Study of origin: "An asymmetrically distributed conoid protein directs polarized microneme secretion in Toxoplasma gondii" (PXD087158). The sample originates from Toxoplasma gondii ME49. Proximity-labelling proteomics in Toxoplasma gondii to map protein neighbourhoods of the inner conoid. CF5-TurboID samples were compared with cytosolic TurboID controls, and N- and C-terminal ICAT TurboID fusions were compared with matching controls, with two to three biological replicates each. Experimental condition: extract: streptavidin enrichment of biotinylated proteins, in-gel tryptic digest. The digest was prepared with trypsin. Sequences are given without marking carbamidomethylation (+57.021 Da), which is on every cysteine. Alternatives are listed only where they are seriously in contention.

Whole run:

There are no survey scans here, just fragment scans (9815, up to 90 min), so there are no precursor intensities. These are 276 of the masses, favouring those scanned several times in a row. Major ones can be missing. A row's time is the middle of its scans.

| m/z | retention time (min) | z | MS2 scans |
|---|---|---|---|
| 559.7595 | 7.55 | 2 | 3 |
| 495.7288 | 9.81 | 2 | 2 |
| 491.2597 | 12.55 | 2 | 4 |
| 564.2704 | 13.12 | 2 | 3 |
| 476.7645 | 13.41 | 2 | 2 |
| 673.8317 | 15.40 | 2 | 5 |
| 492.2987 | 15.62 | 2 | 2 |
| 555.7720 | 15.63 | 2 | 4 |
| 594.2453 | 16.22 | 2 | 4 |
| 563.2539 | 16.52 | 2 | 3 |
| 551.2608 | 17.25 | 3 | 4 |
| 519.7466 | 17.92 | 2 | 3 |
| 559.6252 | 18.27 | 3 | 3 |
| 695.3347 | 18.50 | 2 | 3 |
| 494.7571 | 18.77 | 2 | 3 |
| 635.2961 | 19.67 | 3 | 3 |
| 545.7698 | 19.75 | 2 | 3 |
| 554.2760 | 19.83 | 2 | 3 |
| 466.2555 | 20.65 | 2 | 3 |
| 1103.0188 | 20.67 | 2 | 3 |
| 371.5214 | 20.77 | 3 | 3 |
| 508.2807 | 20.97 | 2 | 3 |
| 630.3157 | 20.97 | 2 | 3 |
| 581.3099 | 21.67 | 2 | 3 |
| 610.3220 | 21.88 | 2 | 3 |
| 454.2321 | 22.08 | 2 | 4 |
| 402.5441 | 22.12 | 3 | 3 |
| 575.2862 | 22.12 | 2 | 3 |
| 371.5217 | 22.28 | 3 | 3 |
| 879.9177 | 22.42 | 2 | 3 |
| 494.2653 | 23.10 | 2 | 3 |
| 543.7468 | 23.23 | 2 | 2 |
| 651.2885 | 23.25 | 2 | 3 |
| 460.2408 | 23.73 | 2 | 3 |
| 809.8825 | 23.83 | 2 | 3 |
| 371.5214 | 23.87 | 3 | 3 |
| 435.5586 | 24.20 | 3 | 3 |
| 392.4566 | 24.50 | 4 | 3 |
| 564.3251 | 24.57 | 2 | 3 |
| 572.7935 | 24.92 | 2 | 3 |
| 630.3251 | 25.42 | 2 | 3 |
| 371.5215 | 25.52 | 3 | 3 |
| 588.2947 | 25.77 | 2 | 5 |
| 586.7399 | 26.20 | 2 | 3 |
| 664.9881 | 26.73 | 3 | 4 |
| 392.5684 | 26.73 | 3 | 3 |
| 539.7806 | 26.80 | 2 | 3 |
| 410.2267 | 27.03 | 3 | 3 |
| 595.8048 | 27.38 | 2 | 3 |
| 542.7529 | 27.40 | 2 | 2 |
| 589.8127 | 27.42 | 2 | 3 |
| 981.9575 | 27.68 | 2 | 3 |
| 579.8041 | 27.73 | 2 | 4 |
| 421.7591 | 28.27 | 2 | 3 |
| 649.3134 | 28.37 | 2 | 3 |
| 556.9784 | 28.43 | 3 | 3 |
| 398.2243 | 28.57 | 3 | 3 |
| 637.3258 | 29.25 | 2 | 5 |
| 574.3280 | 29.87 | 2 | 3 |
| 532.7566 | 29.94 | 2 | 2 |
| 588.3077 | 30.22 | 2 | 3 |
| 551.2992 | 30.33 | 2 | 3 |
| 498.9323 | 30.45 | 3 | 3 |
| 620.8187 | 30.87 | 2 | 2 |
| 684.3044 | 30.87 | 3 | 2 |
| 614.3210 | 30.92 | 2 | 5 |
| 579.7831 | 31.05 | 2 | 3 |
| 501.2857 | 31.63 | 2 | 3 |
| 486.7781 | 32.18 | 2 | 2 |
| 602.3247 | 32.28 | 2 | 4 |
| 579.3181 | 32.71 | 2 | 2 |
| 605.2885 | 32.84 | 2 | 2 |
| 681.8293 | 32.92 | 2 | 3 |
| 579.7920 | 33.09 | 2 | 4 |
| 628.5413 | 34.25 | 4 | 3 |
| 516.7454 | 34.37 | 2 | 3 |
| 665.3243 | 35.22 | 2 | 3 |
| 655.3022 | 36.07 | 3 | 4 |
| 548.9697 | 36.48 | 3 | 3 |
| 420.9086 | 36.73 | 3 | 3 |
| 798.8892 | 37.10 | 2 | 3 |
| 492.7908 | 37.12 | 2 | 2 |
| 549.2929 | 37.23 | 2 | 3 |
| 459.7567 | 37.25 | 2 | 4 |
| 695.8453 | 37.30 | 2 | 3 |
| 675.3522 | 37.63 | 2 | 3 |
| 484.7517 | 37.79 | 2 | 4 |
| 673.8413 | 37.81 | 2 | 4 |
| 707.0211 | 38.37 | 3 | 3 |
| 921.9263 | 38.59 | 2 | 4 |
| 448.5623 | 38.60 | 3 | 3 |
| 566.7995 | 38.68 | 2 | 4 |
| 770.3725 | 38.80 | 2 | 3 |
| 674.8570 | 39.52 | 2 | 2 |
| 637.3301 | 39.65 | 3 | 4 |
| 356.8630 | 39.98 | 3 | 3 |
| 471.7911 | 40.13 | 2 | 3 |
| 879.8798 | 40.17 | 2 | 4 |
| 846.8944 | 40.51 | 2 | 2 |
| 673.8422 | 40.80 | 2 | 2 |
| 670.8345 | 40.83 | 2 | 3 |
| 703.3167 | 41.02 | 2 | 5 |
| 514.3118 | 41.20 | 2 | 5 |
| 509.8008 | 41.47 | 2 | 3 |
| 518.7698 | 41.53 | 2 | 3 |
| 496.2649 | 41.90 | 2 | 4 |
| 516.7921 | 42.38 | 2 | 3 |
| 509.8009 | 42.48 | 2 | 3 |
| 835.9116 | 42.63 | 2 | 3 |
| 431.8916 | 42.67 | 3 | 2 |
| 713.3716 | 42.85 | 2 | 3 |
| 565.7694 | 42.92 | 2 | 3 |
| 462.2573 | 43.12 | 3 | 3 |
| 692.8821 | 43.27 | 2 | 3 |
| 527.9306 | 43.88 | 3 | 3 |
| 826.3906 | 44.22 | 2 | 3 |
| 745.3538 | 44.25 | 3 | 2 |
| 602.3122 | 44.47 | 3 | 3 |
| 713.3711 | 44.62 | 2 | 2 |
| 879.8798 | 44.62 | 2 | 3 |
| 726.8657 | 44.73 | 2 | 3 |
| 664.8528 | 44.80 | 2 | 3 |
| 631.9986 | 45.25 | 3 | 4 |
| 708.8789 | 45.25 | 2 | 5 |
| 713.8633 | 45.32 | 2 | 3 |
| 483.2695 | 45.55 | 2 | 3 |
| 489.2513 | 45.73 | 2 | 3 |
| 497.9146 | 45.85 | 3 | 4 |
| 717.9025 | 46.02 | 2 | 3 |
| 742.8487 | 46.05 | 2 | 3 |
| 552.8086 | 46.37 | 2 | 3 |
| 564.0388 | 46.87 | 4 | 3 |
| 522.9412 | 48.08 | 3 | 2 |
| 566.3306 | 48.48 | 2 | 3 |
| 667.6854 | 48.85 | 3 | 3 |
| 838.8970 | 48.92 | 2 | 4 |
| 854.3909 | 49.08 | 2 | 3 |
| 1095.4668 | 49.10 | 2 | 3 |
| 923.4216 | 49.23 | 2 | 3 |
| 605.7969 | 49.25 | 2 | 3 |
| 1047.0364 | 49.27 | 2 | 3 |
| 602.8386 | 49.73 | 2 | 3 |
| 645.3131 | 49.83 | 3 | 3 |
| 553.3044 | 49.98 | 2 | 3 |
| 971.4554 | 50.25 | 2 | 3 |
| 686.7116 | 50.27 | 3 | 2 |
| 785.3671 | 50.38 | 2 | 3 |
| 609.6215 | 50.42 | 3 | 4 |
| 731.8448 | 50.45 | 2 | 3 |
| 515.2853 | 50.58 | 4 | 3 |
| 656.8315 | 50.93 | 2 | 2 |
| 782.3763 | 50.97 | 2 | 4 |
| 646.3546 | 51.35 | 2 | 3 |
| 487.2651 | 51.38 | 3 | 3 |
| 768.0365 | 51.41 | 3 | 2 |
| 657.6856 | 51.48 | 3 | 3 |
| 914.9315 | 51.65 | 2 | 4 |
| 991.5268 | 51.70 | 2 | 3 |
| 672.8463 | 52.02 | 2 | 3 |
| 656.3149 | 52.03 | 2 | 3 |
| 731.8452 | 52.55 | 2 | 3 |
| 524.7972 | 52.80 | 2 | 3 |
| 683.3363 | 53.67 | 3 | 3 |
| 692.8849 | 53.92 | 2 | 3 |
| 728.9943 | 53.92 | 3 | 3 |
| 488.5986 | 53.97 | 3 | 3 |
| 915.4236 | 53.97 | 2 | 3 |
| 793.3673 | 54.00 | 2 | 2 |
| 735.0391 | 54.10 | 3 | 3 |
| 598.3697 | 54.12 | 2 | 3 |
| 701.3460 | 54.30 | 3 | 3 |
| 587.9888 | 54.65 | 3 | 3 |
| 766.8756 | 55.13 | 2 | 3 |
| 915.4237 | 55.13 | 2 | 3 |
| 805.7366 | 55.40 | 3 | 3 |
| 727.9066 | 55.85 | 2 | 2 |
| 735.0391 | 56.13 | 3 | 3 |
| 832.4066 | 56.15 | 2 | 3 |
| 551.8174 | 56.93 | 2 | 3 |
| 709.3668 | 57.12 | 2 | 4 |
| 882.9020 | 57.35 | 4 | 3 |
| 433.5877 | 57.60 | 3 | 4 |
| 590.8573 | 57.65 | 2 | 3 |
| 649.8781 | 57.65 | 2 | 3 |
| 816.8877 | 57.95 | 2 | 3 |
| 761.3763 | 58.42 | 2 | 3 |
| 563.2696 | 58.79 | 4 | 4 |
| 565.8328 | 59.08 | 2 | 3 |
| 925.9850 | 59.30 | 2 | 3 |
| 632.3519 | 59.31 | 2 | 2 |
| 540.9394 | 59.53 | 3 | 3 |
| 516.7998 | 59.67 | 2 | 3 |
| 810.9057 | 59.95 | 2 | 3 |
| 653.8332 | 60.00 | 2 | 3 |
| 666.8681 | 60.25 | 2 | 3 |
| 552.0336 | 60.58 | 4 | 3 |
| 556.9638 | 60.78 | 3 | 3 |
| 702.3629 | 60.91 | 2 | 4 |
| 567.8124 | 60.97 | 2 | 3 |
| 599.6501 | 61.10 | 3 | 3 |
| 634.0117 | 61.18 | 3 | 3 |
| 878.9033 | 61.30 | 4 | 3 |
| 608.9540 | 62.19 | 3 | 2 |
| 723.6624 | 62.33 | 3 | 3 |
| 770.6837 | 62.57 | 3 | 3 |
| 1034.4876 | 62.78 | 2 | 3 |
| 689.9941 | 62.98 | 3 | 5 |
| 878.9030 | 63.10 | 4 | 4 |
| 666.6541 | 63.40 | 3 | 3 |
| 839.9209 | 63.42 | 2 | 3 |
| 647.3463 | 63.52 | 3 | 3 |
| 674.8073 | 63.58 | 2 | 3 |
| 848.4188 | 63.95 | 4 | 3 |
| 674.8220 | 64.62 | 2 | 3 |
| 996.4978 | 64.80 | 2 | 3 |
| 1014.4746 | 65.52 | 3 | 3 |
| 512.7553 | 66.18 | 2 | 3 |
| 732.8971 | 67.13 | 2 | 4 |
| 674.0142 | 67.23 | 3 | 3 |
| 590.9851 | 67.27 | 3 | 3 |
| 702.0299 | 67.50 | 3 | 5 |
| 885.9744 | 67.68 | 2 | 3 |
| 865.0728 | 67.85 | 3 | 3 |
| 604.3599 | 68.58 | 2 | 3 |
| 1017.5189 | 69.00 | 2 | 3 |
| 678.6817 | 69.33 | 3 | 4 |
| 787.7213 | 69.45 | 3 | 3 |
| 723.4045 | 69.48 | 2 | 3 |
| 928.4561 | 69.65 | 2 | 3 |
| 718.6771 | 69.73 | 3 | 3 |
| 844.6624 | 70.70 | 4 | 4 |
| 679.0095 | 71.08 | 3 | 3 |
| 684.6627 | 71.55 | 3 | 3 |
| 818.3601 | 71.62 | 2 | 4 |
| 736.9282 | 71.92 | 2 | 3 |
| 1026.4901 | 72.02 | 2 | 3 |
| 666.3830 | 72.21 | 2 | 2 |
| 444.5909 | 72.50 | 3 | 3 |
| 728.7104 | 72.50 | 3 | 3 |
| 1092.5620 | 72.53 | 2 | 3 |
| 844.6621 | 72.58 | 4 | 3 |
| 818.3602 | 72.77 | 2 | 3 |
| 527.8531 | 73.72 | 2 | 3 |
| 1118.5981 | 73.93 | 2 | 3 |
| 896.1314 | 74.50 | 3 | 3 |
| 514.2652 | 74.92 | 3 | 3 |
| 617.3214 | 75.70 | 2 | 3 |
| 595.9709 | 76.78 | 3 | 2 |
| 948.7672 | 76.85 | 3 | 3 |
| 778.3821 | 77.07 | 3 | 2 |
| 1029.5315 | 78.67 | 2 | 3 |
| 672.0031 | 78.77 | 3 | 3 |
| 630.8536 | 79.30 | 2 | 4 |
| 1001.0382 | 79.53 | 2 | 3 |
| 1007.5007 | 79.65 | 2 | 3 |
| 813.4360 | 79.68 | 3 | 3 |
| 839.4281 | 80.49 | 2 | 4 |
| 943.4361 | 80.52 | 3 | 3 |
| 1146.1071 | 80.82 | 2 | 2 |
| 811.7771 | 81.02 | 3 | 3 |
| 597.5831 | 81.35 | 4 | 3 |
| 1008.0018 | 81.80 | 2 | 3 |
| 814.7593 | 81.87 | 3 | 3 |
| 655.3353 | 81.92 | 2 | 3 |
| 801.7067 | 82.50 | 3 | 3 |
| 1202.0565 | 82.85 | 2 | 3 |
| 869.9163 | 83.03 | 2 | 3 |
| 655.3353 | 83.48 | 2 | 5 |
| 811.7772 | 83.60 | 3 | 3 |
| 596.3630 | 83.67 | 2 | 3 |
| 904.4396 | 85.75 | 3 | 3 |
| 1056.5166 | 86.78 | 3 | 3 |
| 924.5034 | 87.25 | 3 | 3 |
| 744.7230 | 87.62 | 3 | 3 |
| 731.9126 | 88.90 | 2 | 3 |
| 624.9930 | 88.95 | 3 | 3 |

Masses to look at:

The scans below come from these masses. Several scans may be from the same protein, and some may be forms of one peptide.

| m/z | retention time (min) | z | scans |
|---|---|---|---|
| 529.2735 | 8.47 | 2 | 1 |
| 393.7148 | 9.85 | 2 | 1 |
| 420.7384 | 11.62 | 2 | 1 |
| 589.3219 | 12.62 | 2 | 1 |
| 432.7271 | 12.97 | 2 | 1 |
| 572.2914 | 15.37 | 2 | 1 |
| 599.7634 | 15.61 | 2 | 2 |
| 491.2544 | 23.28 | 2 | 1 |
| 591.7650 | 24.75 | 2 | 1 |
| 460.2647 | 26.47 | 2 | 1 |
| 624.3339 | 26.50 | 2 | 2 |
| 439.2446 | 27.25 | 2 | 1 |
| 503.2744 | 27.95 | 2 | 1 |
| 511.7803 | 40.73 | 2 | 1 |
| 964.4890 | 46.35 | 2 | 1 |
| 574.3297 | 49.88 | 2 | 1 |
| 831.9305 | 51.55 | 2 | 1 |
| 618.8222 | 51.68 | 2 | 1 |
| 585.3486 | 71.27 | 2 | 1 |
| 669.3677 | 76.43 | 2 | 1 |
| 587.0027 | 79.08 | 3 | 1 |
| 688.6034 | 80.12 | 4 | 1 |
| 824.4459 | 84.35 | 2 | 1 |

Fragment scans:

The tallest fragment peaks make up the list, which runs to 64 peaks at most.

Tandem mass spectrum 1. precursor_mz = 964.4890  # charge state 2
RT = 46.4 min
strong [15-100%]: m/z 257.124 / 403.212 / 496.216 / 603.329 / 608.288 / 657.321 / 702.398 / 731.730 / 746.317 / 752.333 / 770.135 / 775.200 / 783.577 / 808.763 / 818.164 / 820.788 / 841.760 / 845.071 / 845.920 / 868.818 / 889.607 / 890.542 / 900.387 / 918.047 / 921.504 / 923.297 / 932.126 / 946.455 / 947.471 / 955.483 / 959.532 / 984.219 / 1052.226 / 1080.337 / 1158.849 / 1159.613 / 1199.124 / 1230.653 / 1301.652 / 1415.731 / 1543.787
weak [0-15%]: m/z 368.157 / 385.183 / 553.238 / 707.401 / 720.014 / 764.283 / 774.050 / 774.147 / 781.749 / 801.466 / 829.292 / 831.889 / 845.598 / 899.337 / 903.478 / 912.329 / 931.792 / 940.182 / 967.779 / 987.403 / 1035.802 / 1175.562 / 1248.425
Fragment annotation: 403.212 -> y3 +PMR, 603.329 -> y5 +SI, 702.398 -> y6 +V, 801.466 -> y7 +V, 959.532 -> y9 +SA, 1159.613 -> y11 +AE, 1230.653 -> y12 +A, 1415.731 -> y15 +GGA, 1543.787 -> y16 +Q, 257.124 -> b2 +QQ, 385.183 -> b3 +Q, 368.157 -> b3-NH3, 496.216 -> b4-NH3, 553.238 -> b5-NH3, 752.333 -> b8-NH3, 955.483 -> parent-H2O++
Best hit: QQQQGGAAAESAVVSIPMR
Confidence: confident

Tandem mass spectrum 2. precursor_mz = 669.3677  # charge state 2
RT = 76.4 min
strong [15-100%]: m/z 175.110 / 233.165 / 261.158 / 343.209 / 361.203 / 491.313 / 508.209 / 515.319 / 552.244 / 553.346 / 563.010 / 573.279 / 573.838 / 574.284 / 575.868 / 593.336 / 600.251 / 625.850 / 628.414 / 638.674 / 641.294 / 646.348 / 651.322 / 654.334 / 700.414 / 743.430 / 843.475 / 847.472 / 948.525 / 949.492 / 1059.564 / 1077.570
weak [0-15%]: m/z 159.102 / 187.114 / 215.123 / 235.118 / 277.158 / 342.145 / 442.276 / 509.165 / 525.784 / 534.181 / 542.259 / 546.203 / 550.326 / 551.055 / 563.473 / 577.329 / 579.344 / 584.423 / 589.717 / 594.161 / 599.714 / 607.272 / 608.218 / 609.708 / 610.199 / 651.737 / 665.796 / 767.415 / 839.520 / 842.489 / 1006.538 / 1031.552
Fragment annotation: 343.209 -> y3 +PAR, 553.346 -> y5 +PL, 700.414 -> y6 +F, 847.472 -> y7 +F, 948.525 -> y8 +T, 1077.570 -> y9 +E, 261.158 -> b2 +FI, 1059.564 -> y9-H2O, 233.165 -> a2
Best hit: FIETFFPLPAR
Confidence: confident

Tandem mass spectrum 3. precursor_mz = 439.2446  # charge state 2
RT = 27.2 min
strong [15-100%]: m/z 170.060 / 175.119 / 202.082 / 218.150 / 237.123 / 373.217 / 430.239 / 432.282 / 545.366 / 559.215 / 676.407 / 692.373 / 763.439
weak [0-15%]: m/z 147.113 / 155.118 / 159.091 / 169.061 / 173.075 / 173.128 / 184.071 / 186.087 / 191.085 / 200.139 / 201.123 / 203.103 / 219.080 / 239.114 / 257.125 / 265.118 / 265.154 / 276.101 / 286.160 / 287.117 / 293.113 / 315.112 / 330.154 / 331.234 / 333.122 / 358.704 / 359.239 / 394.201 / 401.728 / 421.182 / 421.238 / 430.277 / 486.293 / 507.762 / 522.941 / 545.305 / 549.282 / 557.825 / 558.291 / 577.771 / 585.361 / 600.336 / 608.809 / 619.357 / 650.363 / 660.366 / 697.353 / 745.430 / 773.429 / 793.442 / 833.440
Fragment annotation: 147.113 -> y1 +K, 218.150 -> y2 +A, 331.234 -> y3 +L, 432.282 -> y4 +T, 545.366 -> y5 +I, 676.407 -> y6 +M, 763.439 -> y7 +S, 202.082 -> b3 +GGS, 333.122 -> b4 +M, 200.139 -> y2-H2O, 201.123 -> y2-NH3, 745.430 -> y7-H2O, 373.217 -> y7-H2O++, 401.728 -> y8-H2O++, 184.071 -> b3-H2O, 315.112 -> b4-H2O, 430.239 -> parent-H2O++, 191.085 -> internal SM-CO, 219.080 -> internal SM, 276.101 -> internal GSM
Best hit: GGSMITLAK
Confidence: confident

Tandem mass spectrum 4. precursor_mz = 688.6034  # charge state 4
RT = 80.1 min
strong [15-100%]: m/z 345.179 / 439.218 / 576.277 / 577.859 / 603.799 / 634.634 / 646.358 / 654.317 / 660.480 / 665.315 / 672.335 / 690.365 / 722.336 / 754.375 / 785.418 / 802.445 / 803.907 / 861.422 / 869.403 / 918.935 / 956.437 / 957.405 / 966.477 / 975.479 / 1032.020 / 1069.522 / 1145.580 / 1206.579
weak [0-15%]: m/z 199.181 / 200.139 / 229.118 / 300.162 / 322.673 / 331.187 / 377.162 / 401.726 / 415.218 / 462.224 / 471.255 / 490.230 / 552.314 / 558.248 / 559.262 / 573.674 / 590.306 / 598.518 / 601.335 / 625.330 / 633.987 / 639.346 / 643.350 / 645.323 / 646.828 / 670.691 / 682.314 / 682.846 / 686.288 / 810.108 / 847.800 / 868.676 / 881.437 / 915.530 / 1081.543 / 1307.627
Fragment annotation: 439.218 -> y3 +YEK, 665.315 -> y5 +PE, 722.336 -> y6 +G, 869.403 -> y7 +F, 956.437 -> y8 +S, 1069.522 -> y9 +L, 1206.579 -> y10 +H, 603.799 -> y10++, 1307.627 -> y11 +T, 654.317 -> y11++, 754.375 -> y13++ +SL, 803.907 -> y14++ +V, 861.422 -> y15++ +D, 918.935 -> y16++ +D, 975.479 -> y17++ +L, 1032.020 -> y18++ +L, 200.139 -> b2 +AK, 576.277 -> b5 +DFN, 802.445 -> b7 +IL, 401.726 -> b7++, 915.530 -> b8 +L, 1145.580 -> b10 +DD, 966.477 -> y17-H2O++, 672.335 -> b6-NH3, 785.418 -> b7-NH3, 229.118 -> internal LD, 415.218 -> internal DVSL, 490.230 -> internal DFNI
Best hit: AKDFNILLDDVSLTHLSFGPEYEK
Confidence: confident

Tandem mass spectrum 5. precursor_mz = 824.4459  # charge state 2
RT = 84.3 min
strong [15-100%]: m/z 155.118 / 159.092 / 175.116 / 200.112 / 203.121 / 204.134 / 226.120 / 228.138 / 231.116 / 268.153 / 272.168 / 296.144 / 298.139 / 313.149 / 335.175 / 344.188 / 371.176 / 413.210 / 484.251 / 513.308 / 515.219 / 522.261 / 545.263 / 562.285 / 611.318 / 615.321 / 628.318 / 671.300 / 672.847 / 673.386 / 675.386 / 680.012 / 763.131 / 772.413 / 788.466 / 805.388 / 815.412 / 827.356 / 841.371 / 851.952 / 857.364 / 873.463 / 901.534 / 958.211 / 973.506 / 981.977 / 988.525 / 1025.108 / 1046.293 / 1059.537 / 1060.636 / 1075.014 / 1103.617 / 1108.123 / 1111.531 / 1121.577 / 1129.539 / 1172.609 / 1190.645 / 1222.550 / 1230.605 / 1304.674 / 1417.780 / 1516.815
Fragment annotation: 204.134 -> y2 +GK, 335.175 -> y3 +M, 675.386 -> y6 +LNL, 788.466 -> y7 +L, 1103.617 -> y10 +DSL, 1190.645 -> y11 +S, 1304.674 -> y12 +N, 1417.780 -> y13 +L, 231.116 -> b2 +VM, 973.506 -> b9, 203.121 -> a2
Best hit: VMLNSDSLLLNLMGK
Confidence: confident

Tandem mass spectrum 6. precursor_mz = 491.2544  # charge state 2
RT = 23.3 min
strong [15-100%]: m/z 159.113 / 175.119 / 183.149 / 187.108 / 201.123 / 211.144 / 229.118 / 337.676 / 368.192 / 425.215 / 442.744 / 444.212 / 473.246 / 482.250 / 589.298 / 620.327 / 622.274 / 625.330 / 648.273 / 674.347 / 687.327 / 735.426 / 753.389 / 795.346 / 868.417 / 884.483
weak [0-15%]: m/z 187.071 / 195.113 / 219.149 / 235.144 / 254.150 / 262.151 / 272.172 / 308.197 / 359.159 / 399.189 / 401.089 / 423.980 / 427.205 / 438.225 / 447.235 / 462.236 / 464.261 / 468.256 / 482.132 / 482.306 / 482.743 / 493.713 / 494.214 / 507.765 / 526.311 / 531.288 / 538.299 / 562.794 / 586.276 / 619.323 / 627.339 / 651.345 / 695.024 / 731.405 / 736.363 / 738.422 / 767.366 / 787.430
Fragment annotation: 175.119 -> y1 +R, 262.151 -> y2 +S, 425.215 -> y3 +Y, 538.299 -> y4 +L, 625.330 -> y5 +S, 753.389 -> y6 +Q, 868.417 -> y7 +D, 229.118 -> b2 +LD, 444.212 -> b4 +QS, 736.363 -> y6-NH3, 368.192 -> y6-H2O++, 201.123 -> a2, 482.250 -> parent-H2O++, 482.743 -> parent-NH3++
Best hit: LDQSLYSR
Confidence: confident

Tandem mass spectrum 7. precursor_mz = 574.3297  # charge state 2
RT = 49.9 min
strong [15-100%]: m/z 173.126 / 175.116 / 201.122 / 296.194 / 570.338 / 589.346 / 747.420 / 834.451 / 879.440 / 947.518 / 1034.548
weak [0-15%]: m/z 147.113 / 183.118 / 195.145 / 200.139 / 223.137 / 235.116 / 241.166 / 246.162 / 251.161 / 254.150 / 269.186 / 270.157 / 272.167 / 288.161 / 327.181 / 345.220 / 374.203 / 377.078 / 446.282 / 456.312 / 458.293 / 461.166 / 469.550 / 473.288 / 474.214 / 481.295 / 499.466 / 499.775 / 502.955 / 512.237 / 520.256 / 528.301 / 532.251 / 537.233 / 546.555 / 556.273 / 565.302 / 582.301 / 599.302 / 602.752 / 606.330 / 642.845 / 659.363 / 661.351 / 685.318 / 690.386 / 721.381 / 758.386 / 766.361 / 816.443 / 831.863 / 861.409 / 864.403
Fragment annotation: 175.116 -> y1 +R, 345.220 -> y3 +VA, 589.346 -> y5 +MI, 690.386 -> y6 +T, 747.420 -> y7 +G, 374.203 -> y7++, 834.451 -> y8 +S, 947.518 -> y9 +L, 1034.548 -> y10 +S, 201.122 -> b2 +LS, 816.443 -> y8-H2O, 296.194 -> b3-H2O, 173.126 -> a2
Best hit: LSLSGTMIVAR
Confidence: confident

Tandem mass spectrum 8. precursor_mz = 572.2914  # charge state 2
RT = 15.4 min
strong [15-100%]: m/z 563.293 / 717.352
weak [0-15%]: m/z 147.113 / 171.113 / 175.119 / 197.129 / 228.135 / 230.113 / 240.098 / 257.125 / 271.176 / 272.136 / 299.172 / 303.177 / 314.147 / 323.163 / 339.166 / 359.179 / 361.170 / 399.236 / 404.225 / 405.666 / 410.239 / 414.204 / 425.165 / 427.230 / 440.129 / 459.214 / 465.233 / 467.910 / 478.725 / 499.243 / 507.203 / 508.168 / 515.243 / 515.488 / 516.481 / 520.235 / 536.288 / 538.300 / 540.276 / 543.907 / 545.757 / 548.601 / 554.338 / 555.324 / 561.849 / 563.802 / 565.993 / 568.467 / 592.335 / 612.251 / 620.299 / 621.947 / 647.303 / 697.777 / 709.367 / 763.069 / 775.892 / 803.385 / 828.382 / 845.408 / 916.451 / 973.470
Fragment annotation: 175.119 -> y1 +R, 404.225 -> y4 +AAS, 620.299 -> y6 +TD, 717.352 -> y7 +P, 359.179 -> y7++, 845.408 -> y8 +Q, 916.451 -> y9 +A, 973.470 -> y10 +G, 171.113 -> b2 +GL, 228.135 -> b3 +G, 299.172 -> b4 +A, 427.230 -> b5 +Q, 828.382 -> y8-NH3, 414.204 -> y8-H2O++, 478.725 -> y10-NH3++, 271.176 -> a4, 399.236 -> a5, 230.113 -> internal AAS, 257.125 -> internal GAQ
Best hit: GLGAQPTDAASR
Confidence: confident

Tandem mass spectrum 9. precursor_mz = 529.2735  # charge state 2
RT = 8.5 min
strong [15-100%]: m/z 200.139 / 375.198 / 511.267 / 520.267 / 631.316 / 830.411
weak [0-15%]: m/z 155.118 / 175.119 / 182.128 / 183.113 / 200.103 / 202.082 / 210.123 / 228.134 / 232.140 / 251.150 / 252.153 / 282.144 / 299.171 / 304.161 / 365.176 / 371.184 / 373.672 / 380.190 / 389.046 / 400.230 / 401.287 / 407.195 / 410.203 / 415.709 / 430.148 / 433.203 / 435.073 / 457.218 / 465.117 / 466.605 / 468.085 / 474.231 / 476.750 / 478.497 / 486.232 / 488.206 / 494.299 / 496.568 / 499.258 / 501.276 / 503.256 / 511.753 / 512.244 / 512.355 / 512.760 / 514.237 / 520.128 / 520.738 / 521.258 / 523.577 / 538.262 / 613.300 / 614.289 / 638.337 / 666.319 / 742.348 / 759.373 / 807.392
Fragment annotation: 175.119 -> y1 +R, 304.161 -> y2 +E, 375.198 -> y3 +A, 503.256 -> y4 +Q, 631.316 -> y5 +Q, 759.373 -> y6 +Q, 380.190 -> y6++, 830.411 -> y7 +A, 415.709 -> y7++, 228.134 -> b2 +QV, 299.171 -> b3 +A, 486.232 -> y4-NH3, 613.300 -> y5-H2O, 614.289 -> y5-NH3, 742.348 -> y6-NH3, 371.184 -> y6-H2O++, 407.195 -> y7-NH3++, 210.123 -> b2-H2O, 282.144 -> b3-NH3, 410.203 -> b4-NH3, 538.262 -> b5-NH3, 666.319 -> b6-NH3, 200.139 -> a2, 520.267 -> parent-H2O++, 200.103 -> internal AQ
Best hit: QVAQQQAER
Confidence: confident

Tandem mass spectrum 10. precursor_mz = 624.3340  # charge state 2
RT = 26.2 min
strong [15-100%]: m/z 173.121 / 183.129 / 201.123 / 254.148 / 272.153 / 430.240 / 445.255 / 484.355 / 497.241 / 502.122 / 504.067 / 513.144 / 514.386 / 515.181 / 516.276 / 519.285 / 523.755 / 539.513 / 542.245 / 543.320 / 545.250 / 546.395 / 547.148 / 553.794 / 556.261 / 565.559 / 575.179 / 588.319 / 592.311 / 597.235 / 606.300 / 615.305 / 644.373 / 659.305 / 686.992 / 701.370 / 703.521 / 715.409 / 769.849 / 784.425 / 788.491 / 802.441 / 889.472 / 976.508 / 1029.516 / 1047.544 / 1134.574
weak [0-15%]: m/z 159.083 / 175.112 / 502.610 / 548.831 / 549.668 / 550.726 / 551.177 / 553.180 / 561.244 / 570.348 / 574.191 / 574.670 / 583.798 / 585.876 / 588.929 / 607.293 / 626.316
Fragment annotation: 430.240 -> y4, 543.320 -> y5 +L, 644.373 -> y6 +T, 715.409 -> y7 +A, 802.441 -> y8 +S, 889.472 -> y9 +S, 976.508 -> y10 +S, 1047.544 -> y11 +A, 1134.574 -> y12 +S, 201.123 -> b2 +LS, 784.425 -> y8-H2O, 254.148 -> b3-H2O
Best hit: LSASSSATLPTGR
Confidence: confident

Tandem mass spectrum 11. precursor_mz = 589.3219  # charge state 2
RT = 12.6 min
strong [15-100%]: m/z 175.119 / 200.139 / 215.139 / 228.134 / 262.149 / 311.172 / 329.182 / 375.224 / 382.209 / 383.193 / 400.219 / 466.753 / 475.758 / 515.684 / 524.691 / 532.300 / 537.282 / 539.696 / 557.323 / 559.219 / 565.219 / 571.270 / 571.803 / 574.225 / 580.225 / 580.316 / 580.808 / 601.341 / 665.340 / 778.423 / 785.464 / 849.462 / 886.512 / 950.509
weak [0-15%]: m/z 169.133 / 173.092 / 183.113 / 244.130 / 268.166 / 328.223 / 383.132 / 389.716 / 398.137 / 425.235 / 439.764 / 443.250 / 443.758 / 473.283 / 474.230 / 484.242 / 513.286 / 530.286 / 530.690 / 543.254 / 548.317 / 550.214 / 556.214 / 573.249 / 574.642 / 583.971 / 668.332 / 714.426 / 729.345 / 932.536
Fragment annotation: 175.119 -> y1 +R, 537.282 -> y4 +SM[Oxidation]K, 665.340 -> y5 +Q, 778.423 -> y6 +I, 389.716 -> y6++, 849.462 -> y7 +A, 425.235 -> y7++, 950.509 -> y8 +T, 475.758 -> y8++, 532.300 -> y9++ +L, 228.134 -> b2 +NL, 329.182 -> b3 +T, 400.219 -> b4 +A, 473.283 -> y4-CH4SO, 601.341 -> y5-CH4SO, 714.426 -> y6-CH4SO, 785.464 -> y7-CH4SO, 886.512 -> y8-CH4SO, 443.758 -> y8-CH4SO++, 466.753 -> y8-H2O++, 311.172 -> b3-H2O, 382.209 -> b4-H2O, 383.193 -> b4-NH3, 200.139 -> a2, 557.323 -> parent-CH4SO++, 580.316 -> parent-H2O++, 580.808 -> parent-NH3++, 173.092 -> internal TA, 215.139 -> internal LT
Best hit: NLTAIQSM[Oxidation]KR
Confidence: confident

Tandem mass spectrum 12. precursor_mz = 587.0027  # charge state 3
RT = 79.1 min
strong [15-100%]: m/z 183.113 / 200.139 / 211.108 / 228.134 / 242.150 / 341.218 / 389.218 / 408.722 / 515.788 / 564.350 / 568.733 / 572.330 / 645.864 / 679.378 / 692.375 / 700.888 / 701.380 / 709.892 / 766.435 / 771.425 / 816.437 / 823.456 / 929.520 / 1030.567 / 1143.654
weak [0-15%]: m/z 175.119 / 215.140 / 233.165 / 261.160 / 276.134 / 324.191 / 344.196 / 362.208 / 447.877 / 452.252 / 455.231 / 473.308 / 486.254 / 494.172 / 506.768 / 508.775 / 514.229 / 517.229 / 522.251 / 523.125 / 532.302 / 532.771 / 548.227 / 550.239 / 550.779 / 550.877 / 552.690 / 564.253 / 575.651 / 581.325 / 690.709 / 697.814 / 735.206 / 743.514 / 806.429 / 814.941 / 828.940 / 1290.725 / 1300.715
Fragment annotation: 175.119 -> y1 +R, 564.350 -> y4 +YLL, 679.378 -> y5 +D, 816.437 -> y6 +H, 408.722 -> y6++, 929.520 -> y7 +I, 1030.567 -> y8 +T, 515.788 -> y8++, 1143.654 -> y9 +L, 572.330 -> y9++, 1290.725 -> y10 +F, 645.864 -> y10++, 709.892 -> y11++ +Q, 766.435 -> y12++ +L, 823.456 -> y13++ +N, 228.134 -> b2 +LN, 341.218 -> b3 +L, 700.888 -> y11-H2O++, 701.380 -> y11-NH3++, 814.941 -> y13-NH3++, 211.108 -> b2-NH3, 324.191 -> b3-NH3, 452.252 -> b4-NH3, 532.302 -> b9-NH3++, 200.139 -> a2, 581.325 -> parent-NH3+++, 215.140 -> internal LT, 233.165 -> internal FL-CO, 242.150 -> internal LQ, 261.160 -> internal FL, 276.134 -> internal QF, 344.196 -> internal FLT-H2O, 362.208 -> internal FLT, 389.218 -> internal LQF
Best hit: LNLQFLTIHDYLLR
Confidence: confident

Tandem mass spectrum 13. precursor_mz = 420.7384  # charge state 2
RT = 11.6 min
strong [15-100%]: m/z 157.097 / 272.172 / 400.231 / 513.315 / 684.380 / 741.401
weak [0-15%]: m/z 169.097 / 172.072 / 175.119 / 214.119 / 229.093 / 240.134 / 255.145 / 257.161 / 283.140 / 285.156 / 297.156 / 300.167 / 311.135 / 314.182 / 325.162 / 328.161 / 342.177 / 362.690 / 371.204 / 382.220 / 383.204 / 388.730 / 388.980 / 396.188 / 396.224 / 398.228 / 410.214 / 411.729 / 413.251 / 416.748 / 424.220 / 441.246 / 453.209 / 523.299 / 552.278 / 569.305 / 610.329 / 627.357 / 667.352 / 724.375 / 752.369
Fragment annotation: 175.119 -> y1 +R, 272.172 -> y2 +P, 400.231 -> y3 +Q, 513.315 -> y4 +I, 257.161 -> y4++, 627.357 -> y5 +N, 314.182 -> y5++, 684.380 -> y6 +G, 741.401 -> y7 +G, 371.204 -> y7++, 157.097 -> b2 +VG, 214.119 -> b3 +G, 328.161 -> b4 +N, 441.246 -> b5 +I, 569.305 -> b6 +Q, 255.145 -> y2-NH3, 382.220 -> y3-H2O, 383.204 -> y3-NH3, 610.329 -> y5-NH3, 667.352 -> y6-NH3, 724.375 -> y7-NH3, 362.690 -> y7-NH3++, 311.135 -> b4-NH3, 424.220 -> b5-NH3, 552.278 -> b6-NH3, 300.167 -> a4, 413.251 -> a5, 411.729 -> parent-H2O++, 172.072 -> internal GN, 229.093 -> internal GGN, 285.156 -> internal GNI, 342.177 -> internal GGNI
Best hit: VGGNIQPR
Confidence: confident

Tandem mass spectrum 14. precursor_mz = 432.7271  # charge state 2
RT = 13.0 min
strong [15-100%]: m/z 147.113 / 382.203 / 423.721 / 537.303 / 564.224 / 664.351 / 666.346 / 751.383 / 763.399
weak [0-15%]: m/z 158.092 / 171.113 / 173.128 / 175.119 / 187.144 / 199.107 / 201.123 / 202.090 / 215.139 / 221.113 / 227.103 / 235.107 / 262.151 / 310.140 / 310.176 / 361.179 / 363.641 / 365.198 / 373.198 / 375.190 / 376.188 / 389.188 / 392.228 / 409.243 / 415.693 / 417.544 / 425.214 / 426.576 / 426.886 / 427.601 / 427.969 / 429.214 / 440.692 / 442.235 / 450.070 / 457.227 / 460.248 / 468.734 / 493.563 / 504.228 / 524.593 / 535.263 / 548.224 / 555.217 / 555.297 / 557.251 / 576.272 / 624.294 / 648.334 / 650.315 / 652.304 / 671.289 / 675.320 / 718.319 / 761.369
Fragment annotation: 147.113 -> y1 +K, 310.176 -> y2 +Y, 409.243 -> y3 +V, 537.303 -> y5 +AG, 666.346 -> y6 +E, 763.399 -> y7 +P, 382.203 -> y7++, 199.107 -> b2 +TP, 648.334 -> y6-H2O, 373.198 -> y7-H2O++, 310.140 -> b3-H2O, 171.113 -> a2, 423.721 -> parent-H2O++, 227.103 -> internal PE
Best hit: TPEAGVYK
Confidence: confident

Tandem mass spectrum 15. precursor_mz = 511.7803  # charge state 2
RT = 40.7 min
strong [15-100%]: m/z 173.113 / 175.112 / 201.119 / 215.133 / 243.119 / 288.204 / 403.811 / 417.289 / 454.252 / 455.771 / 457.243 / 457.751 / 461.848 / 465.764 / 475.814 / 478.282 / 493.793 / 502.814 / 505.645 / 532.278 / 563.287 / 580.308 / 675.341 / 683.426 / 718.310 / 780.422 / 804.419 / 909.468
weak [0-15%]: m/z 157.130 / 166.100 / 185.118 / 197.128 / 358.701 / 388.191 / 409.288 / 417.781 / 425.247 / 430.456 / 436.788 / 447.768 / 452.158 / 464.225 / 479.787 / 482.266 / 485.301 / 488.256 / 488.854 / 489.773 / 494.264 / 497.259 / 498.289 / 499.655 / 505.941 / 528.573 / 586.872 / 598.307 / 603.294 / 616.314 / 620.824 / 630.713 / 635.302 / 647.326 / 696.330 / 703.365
Fragment annotation: 288.204 -> y2 +IR, 580.308 -> y4 +YE, 780.422 -> y6 +SI, 909.468 -> y7 +E, 563.287 -> y4-NH3, 425.247 -> b4-H2O
Best hit: LESIYEIR
Confidence: probable

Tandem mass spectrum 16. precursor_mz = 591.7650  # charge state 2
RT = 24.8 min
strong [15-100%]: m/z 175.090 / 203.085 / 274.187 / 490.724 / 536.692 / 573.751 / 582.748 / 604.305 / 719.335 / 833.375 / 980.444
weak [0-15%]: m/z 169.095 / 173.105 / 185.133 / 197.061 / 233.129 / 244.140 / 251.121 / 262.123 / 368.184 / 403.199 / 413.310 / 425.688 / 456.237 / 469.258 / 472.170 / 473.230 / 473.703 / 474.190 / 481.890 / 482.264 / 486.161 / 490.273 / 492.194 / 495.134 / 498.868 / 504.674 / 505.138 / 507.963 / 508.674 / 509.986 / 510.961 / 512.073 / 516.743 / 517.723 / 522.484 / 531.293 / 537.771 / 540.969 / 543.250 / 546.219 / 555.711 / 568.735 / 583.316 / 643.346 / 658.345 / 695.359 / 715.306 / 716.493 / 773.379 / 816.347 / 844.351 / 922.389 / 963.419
Fragment annotation: 274.187 -> y2 +VR, 604.305 -> y5 +NSE, 719.335 -> y6 +D, 833.375 -> y7 +N, 980.444 -> y8 +F, 490.724 -> y8++, 203.085 -> b2 +AM, 816.347 -> y7-NH3, 963.419 -> y8-NH3, 175.090 -> a2
Best hit: AMFNDNSEVR
Confidence: confident

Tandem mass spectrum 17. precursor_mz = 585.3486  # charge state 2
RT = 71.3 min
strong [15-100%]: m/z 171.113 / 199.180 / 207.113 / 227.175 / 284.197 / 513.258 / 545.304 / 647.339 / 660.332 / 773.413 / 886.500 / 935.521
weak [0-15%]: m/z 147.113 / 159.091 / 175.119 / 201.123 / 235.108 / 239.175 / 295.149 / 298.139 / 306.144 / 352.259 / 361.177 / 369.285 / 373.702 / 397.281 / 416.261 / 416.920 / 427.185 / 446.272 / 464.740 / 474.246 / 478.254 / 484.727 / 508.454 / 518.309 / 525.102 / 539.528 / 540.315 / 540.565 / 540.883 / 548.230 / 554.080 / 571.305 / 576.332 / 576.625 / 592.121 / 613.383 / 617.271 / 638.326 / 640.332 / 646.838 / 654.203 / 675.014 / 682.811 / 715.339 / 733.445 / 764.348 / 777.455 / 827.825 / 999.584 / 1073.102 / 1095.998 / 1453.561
Fragment annotation: 175.119 -> y1 +R, 416.261 -> y3 +LQ, 545.304 -> y4 +E, 660.332 -> y5 +D, 773.413 -> y6 +L, 886.500 -> y7 +L, 999.584 -> y8 +L, 171.113 -> b2 +GL, 284.197 -> b3 +L, 397.281 -> b4 +L, 369.285 -> a4, 199.180 -> internal LL-CO, 227.175 -> internal LL
Best hit: GLLLLDELQR
Confidence: confident

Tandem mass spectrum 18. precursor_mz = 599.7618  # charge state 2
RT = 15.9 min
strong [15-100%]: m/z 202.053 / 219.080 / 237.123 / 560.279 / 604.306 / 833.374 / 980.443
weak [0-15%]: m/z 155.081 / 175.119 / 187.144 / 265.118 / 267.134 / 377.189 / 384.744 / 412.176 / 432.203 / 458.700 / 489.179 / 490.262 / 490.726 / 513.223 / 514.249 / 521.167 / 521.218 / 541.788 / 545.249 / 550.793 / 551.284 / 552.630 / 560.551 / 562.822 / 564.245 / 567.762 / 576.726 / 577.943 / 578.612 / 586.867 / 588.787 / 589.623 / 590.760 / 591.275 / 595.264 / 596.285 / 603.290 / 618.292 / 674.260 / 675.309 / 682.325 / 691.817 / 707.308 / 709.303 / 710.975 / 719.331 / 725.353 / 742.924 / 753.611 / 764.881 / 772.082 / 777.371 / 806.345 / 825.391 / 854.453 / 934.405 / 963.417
Against scan 16, the neutral mass is about 15.99 Da heavier. Recurring here: that scan's y5, y6, y7, y8 and y8++. Shifted by that mass: that scan's b2 to 219.080.
Fragment annotation: 175.119 -> y1 +R, 490.262 -> y4 +SEV, 604.306 -> y5 +N, 719.331 -> y6 +D, 833.374 -> y7 +N, 980.443 -> y8 +F, 490.726 -> y8++, 564.245 -> y9++ +M[Oxidation], 219.080 -> b2 +AM[Oxidation], 963.417 -> y8-NH3, 155.081 -> b2-CH4SO, 567.762 -> parent-CH4SO++, 590.760 -> parent-H2O++
Best hit: AM[Oxidation]FNDNSEVR
Confidence: confident

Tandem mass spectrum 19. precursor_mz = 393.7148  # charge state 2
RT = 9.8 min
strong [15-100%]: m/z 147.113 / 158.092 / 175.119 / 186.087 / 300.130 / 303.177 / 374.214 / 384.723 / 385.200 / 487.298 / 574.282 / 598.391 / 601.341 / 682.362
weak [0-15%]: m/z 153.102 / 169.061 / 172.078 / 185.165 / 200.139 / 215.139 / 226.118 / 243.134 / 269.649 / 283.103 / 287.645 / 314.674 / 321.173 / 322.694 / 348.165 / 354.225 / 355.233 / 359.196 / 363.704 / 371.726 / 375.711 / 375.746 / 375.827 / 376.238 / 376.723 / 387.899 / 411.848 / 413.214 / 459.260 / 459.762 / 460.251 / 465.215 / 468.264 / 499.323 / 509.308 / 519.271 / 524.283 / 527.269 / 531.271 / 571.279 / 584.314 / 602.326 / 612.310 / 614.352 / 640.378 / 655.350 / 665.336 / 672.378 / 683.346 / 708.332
Fragment annotation: 175.119 -> y1 +R, 303.177 -> y3 +AG, 374.214 -> y4 +A, 487.298 -> y5 +I, 601.341 -> y6 +N, 672.378 -> y7 +A, 186.087 -> b2 +NA, 300.130 -> b3 +N, 413.214 -> b4 +I, 612.310 -> b7 +AAG, 584.314 -> y6-NH3, 655.350 -> y7-NH3, 169.061 -> b2-NH3, 283.103 -> b3-NH3, 158.092 -> a2, 385.200 -> parent-NH3++
Best hit: NANIAAGR
Confidence: confident

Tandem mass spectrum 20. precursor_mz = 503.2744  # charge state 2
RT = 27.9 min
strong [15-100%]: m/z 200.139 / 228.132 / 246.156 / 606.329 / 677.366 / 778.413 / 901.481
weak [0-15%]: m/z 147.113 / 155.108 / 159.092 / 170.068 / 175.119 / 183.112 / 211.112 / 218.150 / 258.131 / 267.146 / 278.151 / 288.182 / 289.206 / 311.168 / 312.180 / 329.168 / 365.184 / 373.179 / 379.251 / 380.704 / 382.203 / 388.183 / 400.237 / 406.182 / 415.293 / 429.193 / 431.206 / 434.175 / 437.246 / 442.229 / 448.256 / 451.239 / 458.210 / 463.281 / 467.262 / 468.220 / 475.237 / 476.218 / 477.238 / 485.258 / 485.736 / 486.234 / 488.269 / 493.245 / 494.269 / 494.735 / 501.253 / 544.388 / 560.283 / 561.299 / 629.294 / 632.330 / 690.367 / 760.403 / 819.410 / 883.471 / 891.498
Compared with scan 11, this peptide measures about 172.10 Da lighter. Shared peaks include scan 11's b2. Shifted by that mass: scan 11's y4 to 365.184 (y3 here), y5 to 493.245 (y4 here), y6 to 606.329 (y5 here), y7 to 677.366 (y6 here), y8 to 778.413 (y7 here).
Fragment annotation: 147.113 -> y1 +K, 278.151 -> y2 +M, 365.184 -> y3 +S, 493.245 -> y4 +Q, 606.329 -> y5 +I, 677.366 -> y6 +A, 778.413 -> y7 +T, 891.498 -> y8 +L, 228.132 -> b2 +NL, 475.237 -> y4-H2O, 476.218 -> y4-NH3, 760.403 -> y7-H2O, 380.704 -> y7-H2O++, 437.246 -> y8-H2O++, 311.168 -> b3-H2O, 200.139 -> a2, 494.269 -> parent-H2O++
Best hit: NLTAIQSMK
Confidence: confident

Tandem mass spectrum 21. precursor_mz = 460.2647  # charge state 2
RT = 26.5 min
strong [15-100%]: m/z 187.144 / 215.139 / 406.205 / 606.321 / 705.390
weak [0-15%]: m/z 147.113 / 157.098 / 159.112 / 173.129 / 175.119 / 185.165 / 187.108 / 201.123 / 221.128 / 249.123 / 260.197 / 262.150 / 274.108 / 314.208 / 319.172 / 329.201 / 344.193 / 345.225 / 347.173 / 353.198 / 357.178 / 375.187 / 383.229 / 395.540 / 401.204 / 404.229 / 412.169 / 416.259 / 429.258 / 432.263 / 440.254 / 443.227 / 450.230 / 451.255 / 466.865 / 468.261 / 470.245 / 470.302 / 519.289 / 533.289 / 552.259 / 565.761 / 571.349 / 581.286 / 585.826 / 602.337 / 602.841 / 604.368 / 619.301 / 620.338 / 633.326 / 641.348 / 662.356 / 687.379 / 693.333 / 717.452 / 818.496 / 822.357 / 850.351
Fragment annotation: 175.119 -> y1 +R, 262.150 -> y2 +S, 319.172 -> y3 +G, 406.205 -> y4 +S, 519.289 -> y5 +L, 606.321 -> y6 +S, 705.390 -> y7 +V, 353.198 -> y7++, 215.139 -> b2 +TL, 314.208 -> b3 +V, 687.379 -> y7-H2O, 344.193 -> y7-H2O++, 383.229 -> b4-H2O, 187.144 -> a2, 451.255 -> parent-H2O++, 159.112 -> internal VS-CO, 173.129 -> internal SL-CO, 187.108 -> internal VS, 201.123 -> internal SL
Best hit: TLVSLSGSR
Confidence: confident

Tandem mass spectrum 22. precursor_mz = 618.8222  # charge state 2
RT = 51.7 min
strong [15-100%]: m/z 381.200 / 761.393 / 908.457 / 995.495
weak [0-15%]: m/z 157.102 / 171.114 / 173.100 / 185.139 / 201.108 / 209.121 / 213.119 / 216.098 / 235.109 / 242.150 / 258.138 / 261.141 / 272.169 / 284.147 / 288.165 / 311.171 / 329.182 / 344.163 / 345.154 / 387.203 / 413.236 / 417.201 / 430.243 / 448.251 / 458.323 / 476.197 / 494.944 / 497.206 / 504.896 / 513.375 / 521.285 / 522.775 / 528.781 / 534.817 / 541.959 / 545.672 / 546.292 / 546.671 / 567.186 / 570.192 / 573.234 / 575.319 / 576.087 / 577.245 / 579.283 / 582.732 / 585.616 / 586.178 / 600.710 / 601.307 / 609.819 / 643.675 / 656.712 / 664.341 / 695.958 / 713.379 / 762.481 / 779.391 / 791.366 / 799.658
Fragment annotation: 272.169 -> y2 +PR, 430.243 -> y4 +SA, 664.341 -> y6 +SF, 761.393 -> y7 +P, 381.200 -> y7++, 908.457 -> y8 +F, 995.495 -> y9 +S, 171.114 -> b2 +LG, 242.150 -> b3 +A, 329.182 -> b4 +S, 311.171 -> b4-H2O, 609.819 -> parent-H2O++, 216.098 -> internal GAS, 235.109 -> internal SF
Best hit: LGASFPSFSAPR
Confidence: confident

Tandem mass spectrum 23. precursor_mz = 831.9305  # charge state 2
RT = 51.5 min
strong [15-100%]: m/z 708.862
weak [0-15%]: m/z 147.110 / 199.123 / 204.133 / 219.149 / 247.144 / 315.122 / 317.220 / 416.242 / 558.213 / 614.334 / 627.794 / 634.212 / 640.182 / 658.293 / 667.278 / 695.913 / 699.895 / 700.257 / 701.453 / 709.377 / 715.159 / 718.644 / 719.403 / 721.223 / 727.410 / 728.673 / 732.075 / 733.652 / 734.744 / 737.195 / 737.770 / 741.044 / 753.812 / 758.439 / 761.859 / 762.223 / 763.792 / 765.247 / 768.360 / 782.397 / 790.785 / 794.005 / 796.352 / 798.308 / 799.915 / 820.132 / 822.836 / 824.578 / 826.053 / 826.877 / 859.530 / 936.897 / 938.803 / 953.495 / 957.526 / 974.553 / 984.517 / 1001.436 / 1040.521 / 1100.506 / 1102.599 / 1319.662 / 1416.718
Fragment annotation: 147.110 -> y1 +K, 204.133 -> y2 +G, 317.220 -> y3 +L, 701.453 -> y7, 859.530 -> y9 +TG, 974.553 -> y10 +D, 1102.599 -> y11 +Q, 1319.662 -> y13 +GC, 1416.718 -> y14 +P, 708.862 -> y14++, 782.397 -> y15++ +F, 247.144 -> b2 +VF, 957.526 -> y10-NH3, 219.149 -> a2
Best hit: VFPGCQDTGTAIVLGK
Confidence: confident

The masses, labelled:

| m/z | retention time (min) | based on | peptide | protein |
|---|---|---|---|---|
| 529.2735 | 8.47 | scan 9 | QVAQQQAER | Prohibitin (A0A125YWW4) |
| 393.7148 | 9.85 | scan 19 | NANIAAGR | Fumarate hydratase (S8EVV6) |
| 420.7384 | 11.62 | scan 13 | VGGNIQPR | RPL7A |
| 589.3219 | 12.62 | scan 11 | NLTAIQSM[Oxidation]KR | ApiAT5-3 |
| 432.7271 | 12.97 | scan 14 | TPEAGVYK | Aquarius, putative (S8G2P7) |
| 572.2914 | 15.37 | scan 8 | GLGAQPTDAASR | Uncharacterized protein (S8GJZ2) |
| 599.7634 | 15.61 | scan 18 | AM[Oxidation]FNDNSEVR | RPL7A |
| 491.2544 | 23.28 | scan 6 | LDQSLYSR | Aquarius, putative (S8G2P7) |
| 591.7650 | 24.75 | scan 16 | AMFNDNSEVR | RPL7A |
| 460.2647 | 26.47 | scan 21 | TLVSLSGSR | Prohibitin (A0A125YWW4) |
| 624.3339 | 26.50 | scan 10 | LSASSSATLPTGR | Uncharacterized protein (S8GJZ2) |
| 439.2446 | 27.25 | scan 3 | GGSMITLAK | Fumarate hydratase (S8EVV6) |
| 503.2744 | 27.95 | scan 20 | NLTAIQSMK | ApiAT5-3 |
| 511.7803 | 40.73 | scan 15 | LESIYEIR | Aquarius, putative (S8G2P7) |
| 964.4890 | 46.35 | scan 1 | QQQQGGAAAESAVVSIPMR | Splicing factor, CC1 family protein (A0A125YMG0) |
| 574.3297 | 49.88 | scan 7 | LSLSGTMIVAR | Fumarate hydratase (S8EVV6) |
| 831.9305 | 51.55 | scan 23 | VFPGCQDTGTAIVLGK | Fumarate hydratase (S8EVV6) |
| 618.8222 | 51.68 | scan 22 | LGASFPSFSAPR | Uncharacterized protein (S8GJZ2) |
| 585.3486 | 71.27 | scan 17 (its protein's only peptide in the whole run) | GLLLLDELQR | Uncharacterized protein (S8FEG9) (rests on one peptide) |
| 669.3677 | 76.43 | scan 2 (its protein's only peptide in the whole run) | FIETFFPLPAR | ubiquitinyl hydrolase 1 (S8ETM4) (rests on one peptide) |
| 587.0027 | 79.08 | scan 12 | LNLQFLTIHDYLLR | Aquarius, putative (S8G2P7) |
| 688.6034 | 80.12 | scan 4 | AKDFNILLDDVSLTHLSFGPEYEK | Prohibitin (A0A125YWW4) |
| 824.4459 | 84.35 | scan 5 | VMLNSDSLLLNLMGK | Prohibitin (A0A125YWW4) |

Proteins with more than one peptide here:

- Scans 3, 7, 19 and 23: 4 peptides of Fumarate hydratase (TGME49_267330, S8EVV6). These scans cover residues 323-346, 619-629 and 691-699 of its 776 residues.
- Scans 4, 5, 9 and 21: 4 peptides of Prohibitin (TGME49_233100, A0A125YWW4). These scans cover residues 81-89, 164-187, 193-201 and 263-277 of its 290 residues.
- Scans 6, 12, 14 and 15: 4 peptides of Aquarius, putative (TGME49_314410, S8G2P7). These scans cover residues 639-646, 830-843, 850-857 and 1613-1620 of its 2250 residues.
- Scans 8, 10 and 22: 3 peptides of Uncharacterized protein (TGME49_297690, S8GJZ2). These scans cover residues 211-223, 751-762 and 1448-1459 of its 2132 residues.
- Scans 11 and 20: 2 peptides of Aromatic and large neutral amino acid transporter 5-3 (ApiAT5-3, A0A7J6K338). These scans cover residues 310-319 of its 504 residues.
- Scans 13, 16 and 18: 2 peptides of 60S ribosomal protein L7a (RPL7A, A0A125YW75). These scans cover residues 49-56 and 231-240 of its 276 residues.